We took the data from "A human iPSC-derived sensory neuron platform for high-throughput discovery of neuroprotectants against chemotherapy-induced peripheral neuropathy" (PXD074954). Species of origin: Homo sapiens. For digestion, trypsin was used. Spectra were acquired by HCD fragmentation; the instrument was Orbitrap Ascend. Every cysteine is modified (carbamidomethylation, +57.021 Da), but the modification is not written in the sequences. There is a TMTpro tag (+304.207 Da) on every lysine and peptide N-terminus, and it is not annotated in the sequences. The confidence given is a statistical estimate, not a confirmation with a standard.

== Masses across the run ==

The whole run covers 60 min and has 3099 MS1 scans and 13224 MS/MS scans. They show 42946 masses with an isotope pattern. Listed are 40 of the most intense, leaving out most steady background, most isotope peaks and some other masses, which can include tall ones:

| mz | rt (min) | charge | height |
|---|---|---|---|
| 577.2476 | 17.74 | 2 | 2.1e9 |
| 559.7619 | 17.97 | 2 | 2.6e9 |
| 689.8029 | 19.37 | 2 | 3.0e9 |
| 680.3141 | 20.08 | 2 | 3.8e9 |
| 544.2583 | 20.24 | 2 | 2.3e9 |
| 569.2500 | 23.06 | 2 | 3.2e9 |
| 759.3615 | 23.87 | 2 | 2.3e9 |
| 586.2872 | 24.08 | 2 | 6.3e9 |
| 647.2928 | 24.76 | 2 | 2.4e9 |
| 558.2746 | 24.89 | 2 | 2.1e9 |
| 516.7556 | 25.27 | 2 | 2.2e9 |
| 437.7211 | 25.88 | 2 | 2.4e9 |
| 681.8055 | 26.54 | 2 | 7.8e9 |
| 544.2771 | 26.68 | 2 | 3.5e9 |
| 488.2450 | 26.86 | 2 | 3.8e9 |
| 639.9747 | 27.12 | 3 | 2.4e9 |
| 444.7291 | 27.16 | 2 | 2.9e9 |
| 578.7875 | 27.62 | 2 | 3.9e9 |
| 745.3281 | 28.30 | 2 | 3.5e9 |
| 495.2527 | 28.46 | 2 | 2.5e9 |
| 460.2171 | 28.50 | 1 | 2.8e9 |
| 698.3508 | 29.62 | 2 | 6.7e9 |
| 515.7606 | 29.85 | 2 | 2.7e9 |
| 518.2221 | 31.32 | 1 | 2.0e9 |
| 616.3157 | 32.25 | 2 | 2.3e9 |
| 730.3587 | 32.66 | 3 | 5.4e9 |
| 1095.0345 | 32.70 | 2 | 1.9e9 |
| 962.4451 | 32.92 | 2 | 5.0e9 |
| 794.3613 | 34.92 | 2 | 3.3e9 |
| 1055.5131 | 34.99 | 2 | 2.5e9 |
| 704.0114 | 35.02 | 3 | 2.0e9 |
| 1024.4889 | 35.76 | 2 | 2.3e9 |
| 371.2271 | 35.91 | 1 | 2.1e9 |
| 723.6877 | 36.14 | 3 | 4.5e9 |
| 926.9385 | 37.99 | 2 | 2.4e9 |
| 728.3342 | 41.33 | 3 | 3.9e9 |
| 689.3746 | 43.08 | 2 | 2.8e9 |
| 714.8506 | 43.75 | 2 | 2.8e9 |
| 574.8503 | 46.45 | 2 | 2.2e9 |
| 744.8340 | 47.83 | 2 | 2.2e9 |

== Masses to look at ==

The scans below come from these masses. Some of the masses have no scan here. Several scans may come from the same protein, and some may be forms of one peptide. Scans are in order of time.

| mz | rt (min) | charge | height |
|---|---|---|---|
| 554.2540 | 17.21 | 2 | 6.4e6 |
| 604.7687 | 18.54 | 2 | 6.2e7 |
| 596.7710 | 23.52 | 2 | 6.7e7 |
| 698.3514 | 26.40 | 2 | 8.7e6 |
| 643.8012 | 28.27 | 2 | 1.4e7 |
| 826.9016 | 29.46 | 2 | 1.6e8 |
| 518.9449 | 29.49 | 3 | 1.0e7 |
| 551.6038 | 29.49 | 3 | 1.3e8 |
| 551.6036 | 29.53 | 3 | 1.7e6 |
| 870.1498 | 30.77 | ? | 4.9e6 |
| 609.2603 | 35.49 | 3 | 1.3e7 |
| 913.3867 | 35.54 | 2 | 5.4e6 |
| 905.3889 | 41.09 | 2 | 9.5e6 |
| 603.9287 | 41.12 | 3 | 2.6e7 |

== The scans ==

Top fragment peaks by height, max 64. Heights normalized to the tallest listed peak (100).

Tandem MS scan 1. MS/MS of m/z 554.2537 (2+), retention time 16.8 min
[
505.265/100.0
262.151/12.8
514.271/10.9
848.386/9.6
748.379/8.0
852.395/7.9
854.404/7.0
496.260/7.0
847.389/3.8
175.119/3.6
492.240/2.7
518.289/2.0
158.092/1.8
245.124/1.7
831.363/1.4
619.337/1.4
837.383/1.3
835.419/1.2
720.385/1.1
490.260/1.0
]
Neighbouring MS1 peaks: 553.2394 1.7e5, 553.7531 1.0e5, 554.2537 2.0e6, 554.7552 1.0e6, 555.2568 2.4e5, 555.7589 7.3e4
Peak annotations: parent-H3PO4 2+ (505.265); y2 (262.151); b5-H3PO4 (748.379); y1 (175.119); y4 (492.240); b3-H3PO4 (518.289); y1-NH3 (158.092); y2-NH3 (245.124); b4-H3PO4 (619.337); b6-H3PO4 (835.419)
Best match: S[Phospho]GSTESR
Estimated confidence: low, 55%
Could also be: SGS[Phospho]TESR (low, 45%)
The doubt is over which residue is modified.
Protein: Echinoderm microtubule-associated protein-like 3 (EML3, Q32P44)

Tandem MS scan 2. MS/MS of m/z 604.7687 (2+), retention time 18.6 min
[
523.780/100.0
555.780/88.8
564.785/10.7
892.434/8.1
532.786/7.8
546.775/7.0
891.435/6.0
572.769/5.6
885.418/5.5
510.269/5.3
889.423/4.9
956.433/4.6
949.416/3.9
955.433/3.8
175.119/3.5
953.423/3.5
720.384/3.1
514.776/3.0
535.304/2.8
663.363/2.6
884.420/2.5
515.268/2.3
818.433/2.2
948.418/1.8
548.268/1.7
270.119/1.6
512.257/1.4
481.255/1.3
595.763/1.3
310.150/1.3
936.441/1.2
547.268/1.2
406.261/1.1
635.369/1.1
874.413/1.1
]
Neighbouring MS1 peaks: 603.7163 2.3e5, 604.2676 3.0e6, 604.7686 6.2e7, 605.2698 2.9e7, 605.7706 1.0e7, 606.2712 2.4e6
Peak annotations: parent-H3PO4 2+ (555.780); parent-CH4SO 2+ (572.769); y1 (175.119); b4 (720.384); b2 (535.304); b3 (663.363); parent-H2O 2+ (595.763); b6-H3PO4 (936.441); b1 (406.261); a3 (635.369)
Best match: TEQGM[Oxidation]S[Phospho]R
Estimated confidence: high, 99%
Could also be: none in contention
Protein: Serine/threonine-protein kinase TAO1 (TAOK1, Q7L7X3)

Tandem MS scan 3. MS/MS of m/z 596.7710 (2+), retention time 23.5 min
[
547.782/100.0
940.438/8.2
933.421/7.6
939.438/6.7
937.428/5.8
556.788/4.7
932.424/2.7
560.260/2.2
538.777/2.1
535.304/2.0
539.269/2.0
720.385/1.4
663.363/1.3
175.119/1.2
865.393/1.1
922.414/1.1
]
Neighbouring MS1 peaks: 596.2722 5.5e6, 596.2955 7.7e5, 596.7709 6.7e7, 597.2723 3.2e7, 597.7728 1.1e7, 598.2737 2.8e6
Compared with scan 2, the neutral mass is about 16.00 Da lighter. Recurring here: that scan's b2, b3, b4 and y1.
Peak annotations: parent-H3PO4 2+ (547.782); y5-H3PO4 (560.260); b2 (535.304); b4 (720.385); b3 (663.363); y1 (175.119)
Best match: TEQGMS[Phospho]R
Estimated confidence: high, 99%
Could also be: none in contention
Protein: Serine/threonine-protein kinase TAO1 (TAOK1, Q7L7X3)

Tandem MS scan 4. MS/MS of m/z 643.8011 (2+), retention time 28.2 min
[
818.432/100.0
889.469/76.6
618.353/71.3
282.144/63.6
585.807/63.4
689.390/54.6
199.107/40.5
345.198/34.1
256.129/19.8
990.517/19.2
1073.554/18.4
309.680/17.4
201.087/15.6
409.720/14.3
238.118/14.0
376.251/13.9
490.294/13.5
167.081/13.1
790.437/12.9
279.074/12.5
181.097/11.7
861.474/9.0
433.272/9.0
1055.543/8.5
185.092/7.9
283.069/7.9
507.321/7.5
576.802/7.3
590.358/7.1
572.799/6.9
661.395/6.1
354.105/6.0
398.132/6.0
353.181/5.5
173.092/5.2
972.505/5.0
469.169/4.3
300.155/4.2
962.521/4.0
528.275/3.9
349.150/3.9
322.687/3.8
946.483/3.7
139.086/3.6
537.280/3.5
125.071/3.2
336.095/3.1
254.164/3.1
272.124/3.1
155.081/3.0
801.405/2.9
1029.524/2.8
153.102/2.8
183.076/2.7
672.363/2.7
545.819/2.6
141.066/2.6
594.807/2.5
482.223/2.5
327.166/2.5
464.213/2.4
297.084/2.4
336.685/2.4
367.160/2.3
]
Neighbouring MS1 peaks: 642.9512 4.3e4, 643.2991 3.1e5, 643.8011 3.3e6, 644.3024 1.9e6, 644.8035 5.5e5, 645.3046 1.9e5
Peak annotations: b6 (818.432); b7 (889.469); b4 (618.353); b5 (689.390); y2-H3PO4 (199.107); b8 (990.517); b9-H3PO4 (1073.554); int(AE) (201.087); b1 (376.251); b3 (490.294); a6 (790.437); y2-H2O (279.074); a7 (861.474); b2 (433.272); int(TT[Phospho]) (283.069); a4 (590.358); a5 (661.395); int(ATT[Phospho]) (354.105); y3 (398.132); int(AT) (173.092); b8-H2O (972.505); y4 (469.169); y3-H3PO4 (300.155); a8 (962.521); int(ATT[Phospho]-H2O) (336.095); int(AEA) (272.124); int(AT-H2O) (155.081); b6-NH3 (801.405); int(AE-H2O) (183.076); b5-NH3 (672.363); parent-H3PO4 2+ (594.807); y2 (297.084)
Best match: AGGQAEATT[Phospho]P
Estimated confidence: high, 99%
Could also be: none in contention
Protein: Peroxisomal membrane protein 11C (PEX11G, Q96HA9)

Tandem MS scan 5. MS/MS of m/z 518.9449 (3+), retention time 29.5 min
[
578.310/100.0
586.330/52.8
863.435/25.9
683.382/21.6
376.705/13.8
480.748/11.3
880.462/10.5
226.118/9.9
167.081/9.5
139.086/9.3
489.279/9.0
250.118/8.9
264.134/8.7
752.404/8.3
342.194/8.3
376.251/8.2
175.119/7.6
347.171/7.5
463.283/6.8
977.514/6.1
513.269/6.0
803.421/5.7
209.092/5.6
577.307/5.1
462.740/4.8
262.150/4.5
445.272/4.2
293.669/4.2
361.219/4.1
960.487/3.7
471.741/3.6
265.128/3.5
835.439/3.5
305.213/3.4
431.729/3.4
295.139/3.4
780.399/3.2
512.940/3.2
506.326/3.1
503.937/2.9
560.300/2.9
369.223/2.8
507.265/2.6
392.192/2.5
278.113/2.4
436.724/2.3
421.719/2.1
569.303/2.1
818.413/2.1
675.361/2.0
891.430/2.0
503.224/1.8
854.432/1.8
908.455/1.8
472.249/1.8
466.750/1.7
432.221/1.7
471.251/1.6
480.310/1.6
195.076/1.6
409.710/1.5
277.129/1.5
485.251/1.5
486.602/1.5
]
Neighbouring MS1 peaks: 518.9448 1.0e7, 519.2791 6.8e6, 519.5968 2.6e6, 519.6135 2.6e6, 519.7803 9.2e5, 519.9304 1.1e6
Peak annotations: b3 (578.310); y5 (586.330); y8-NH3 (863.435); y6 (683.382); y7 2+ (376.705); y9-NH3 2+ (480.748); y8 (880.462); int(PQ) (226.118); int(S[Dehydrated]P) (167.081); int(S[Dehydrated]P-CO) (139.086); y4 (489.279); int(S[Dehydrated]PP) (264.134); y7 (752.404); y6 2+ (342.194); b1 (376.251); y1 (175.119); b2 (463.283); y9 (977.514); parent-NH3 3+ (513.269); b5 (803.421); y2 (262.150); b2-H2O (445.272); y5 2+ (293.669); y3 (361.219); y9-NH3 (960.487); whole tag (305.213); y8-H2O 2+ (431.729); int(PQS[Dehydrated]) (295.139); parent-H2O 3+ (512.940); b3-H2O (560.300); int(PQS[Dehydrated]P) (392.192); y5-NH3 (569.303); b4 (675.361); b6-H2O (854.432); y4-NH3 (472.249); y8-NH3 2+ (432.221); int(PQS[Dehydrated]-H2O) (277.129)
Best match: ASDPQS[Dehydrated]PPQVSR
Estimated confidence: fairly high, 90%
Could also be: none in contention
Protein: Serine/threonine-protein kinase TAO1 (TAOK1, Q7L7X3)

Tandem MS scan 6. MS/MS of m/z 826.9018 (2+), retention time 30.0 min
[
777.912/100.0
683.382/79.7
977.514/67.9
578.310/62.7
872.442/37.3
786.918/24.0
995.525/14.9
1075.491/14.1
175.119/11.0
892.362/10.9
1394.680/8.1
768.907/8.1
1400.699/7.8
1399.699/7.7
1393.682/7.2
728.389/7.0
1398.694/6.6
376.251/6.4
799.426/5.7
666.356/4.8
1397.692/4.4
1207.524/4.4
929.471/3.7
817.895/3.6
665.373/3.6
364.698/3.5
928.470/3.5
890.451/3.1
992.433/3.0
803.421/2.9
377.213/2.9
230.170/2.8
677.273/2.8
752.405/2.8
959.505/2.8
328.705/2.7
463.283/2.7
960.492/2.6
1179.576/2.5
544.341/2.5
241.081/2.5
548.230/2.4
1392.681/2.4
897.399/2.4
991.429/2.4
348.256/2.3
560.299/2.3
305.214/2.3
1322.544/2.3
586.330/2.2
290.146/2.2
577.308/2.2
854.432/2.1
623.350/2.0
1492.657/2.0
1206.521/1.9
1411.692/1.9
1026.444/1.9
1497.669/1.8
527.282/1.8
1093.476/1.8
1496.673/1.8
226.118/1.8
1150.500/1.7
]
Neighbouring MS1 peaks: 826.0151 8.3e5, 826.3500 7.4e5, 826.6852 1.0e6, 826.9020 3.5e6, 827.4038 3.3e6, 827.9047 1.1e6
Relative to scan 5, the neutral mass is about 97.98 Da heavier. Shared peaks include that scan's b1, b2, b3, b5, y1, y5 and y6. Shifted by that mass: scan 5's y9 to 1075.491.
Peak annotations: parent-H3PO4 2+ (777.912); y6 (683.382); y9-H3PO4 (977.514); b3 (578.310); b6-H3PO4 (872.442); y9 (1075.491); y1 (175.119); b1 (376.251); y6-NH3 (666.356); parent-H2O 2+ (817.895); y6-H2O (665.373); b5 (803.421); y7-H3PO4 (752.405); b2 (463.283); y11-H3PO4 (1179.576); a1 (348.256); b3-H2O (560.299); whole tag (305.214); y5 (586.330); int(PQ) (226.118)
Best match: ASDPQS[Phospho]PPQVSR
Estimated confidence: high, 99%
Could also be: none in contention
Protein: Serine/threonine-protein kinase TAO1 (TAOK1, Q7L7X3)

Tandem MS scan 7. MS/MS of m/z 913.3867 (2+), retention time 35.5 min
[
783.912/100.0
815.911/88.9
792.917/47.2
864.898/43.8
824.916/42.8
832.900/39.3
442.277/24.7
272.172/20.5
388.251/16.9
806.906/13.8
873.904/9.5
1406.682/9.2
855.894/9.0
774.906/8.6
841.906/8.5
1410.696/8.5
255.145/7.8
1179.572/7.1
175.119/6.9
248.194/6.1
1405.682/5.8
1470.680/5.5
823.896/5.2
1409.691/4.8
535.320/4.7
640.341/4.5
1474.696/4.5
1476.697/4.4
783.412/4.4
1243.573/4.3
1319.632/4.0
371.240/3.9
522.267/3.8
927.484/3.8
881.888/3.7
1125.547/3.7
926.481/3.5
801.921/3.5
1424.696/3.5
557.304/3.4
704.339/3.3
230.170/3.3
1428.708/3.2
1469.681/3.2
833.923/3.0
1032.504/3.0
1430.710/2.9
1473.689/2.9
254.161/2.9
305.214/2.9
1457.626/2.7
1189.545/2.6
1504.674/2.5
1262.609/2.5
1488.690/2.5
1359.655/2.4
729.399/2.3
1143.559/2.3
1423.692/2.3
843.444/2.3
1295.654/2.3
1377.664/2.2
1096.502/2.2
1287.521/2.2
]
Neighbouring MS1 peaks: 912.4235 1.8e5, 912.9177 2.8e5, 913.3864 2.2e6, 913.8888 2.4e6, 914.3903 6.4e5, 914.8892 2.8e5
Peak annotations: y4 (442.277); y2 (272.172); y2-NH3 (255.145); y1 (175.119); b2-H3PO4 (535.320); y6-CH4SO (640.341); y3 (371.240); y5 (557.304); y6 (704.339); y2-H2O (254.161); whole tag (305.214); b4-H3PO4 (729.399); b5-H3PO4 (843.444)
Best match: T[Phospho]FGHNT[Phospho]M[Oxidation]DAVPR
Estimated confidence: fairly high, 90%
Could also be: none in contention
Protein: Solute carrier family 12 member 2 (SLC12A2, P55011)

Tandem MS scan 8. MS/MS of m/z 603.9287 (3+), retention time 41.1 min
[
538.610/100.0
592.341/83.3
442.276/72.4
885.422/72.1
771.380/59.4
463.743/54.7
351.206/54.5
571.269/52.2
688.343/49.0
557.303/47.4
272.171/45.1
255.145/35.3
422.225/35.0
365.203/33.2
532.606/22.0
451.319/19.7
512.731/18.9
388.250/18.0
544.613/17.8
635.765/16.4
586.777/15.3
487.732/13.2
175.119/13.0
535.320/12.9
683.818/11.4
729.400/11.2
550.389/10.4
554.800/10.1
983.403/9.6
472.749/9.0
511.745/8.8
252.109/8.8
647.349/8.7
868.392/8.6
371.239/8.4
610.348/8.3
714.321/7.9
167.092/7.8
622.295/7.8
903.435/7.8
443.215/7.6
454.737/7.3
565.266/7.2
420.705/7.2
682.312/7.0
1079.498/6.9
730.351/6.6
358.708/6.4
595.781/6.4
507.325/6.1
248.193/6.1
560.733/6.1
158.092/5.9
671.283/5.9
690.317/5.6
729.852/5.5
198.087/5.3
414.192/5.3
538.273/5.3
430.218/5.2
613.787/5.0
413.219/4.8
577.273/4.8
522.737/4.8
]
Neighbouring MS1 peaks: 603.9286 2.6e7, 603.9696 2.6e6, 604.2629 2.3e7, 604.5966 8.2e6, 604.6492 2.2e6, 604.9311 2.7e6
Against scan 7, this peptide measures about 15.99 Da lighter. Recurring here: scan 7's y1, y2, y3, y4 and y5. Shifted by that mass: scan 7's y6 to 688.343.
Peak annotations: b3-H3PO4 (592.341); y4 (442.276); y8-H3PO4 (885.422); y7-H3PO4 (771.380); parent-H3PO4 3+ (571.269); y6 (688.343); y5 (557.303); y2 (272.171); y2-NH3 (255.145); b5-H3PO4 2+ (422.225); b4-H3PO4 2+ (365.203); b6-H3PO4 2+ (512.731); b8-H3PO4 2+ (635.765); y1 (175.119); b2-H3PO4 (535.320); b4-H3PO4 (729.400); y8 (983.403); y9-H3PO4 2+ (511.745); int(HN) (252.109); y3 (371.239); y8-H3PO4 2+ (443.215); y10-H3PO4 (1079.498); y9 2+ (560.733); y1-NH3 (158.092); b9-H3PO4 2+ (671.283); b3 (690.317); b4 2+ (414.192); y11-H3PO4 2+ (613.787)
Best match: T[Phospho]FGHNT[Phospho]MDAVPR
Estimated confidence: high, 99%
Could also be: none in contention
Protein: Solute carrier family 12 member 2 (SLC12A2, P55011)

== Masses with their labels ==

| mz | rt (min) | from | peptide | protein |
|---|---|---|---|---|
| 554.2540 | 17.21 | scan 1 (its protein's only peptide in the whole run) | S[Phospho]GSTESR (site uncertain) | EML3 (rests on one peptide) |
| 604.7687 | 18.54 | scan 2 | TEQGM[Oxidation]S[Phospho]R | TAOK1 |
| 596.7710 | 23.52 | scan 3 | TEQGMS[Phospho]R | TAOK1 |
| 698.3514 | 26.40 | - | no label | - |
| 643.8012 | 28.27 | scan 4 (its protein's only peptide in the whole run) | AGGQAEATT[Phospho]P | PEX11G (rests on one peptide) |
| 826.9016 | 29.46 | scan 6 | ASDPQS[Phospho]PPQVSR | TAOK1 |
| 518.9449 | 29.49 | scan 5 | ASDPQS[Dehydrated]PPQVSR | TAOK1 |
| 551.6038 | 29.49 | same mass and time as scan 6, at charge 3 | ASDPQS[Phospho]PPQVSR | TAOK1 |
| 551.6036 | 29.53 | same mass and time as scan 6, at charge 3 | ASDPQS[Phospho]PPQVSR | TAOK1 |
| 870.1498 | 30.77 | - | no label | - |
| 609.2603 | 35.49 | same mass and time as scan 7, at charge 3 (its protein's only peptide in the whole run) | T[Phospho]FGHNT[Phospho]M[Oxidation]DAVPR | SLC12A2 (rests on one peptide) |
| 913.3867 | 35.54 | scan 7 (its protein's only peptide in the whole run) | T[Phospho]FGHNT[Phospho]M[Oxidation]DAVPR | SLC12A2 (rests on one peptide) |
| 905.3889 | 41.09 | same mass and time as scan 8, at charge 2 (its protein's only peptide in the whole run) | T[Phospho]FGHNT[Phospho]MDAVPR | SLC12A2 (rests on one peptide) |
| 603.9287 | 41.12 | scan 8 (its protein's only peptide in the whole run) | T[Phospho]FGHNT[Phospho]MDAVPR | SLC12A2 (rests on one peptide) |

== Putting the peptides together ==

- Scans 2, 3, 5 and 6: 2 peptides of Serine/threonine-protein kinase TAO1 (TAOK1, Q7L7X3). These scans cover residues 416-427 and 978-984 of its 1001 residues.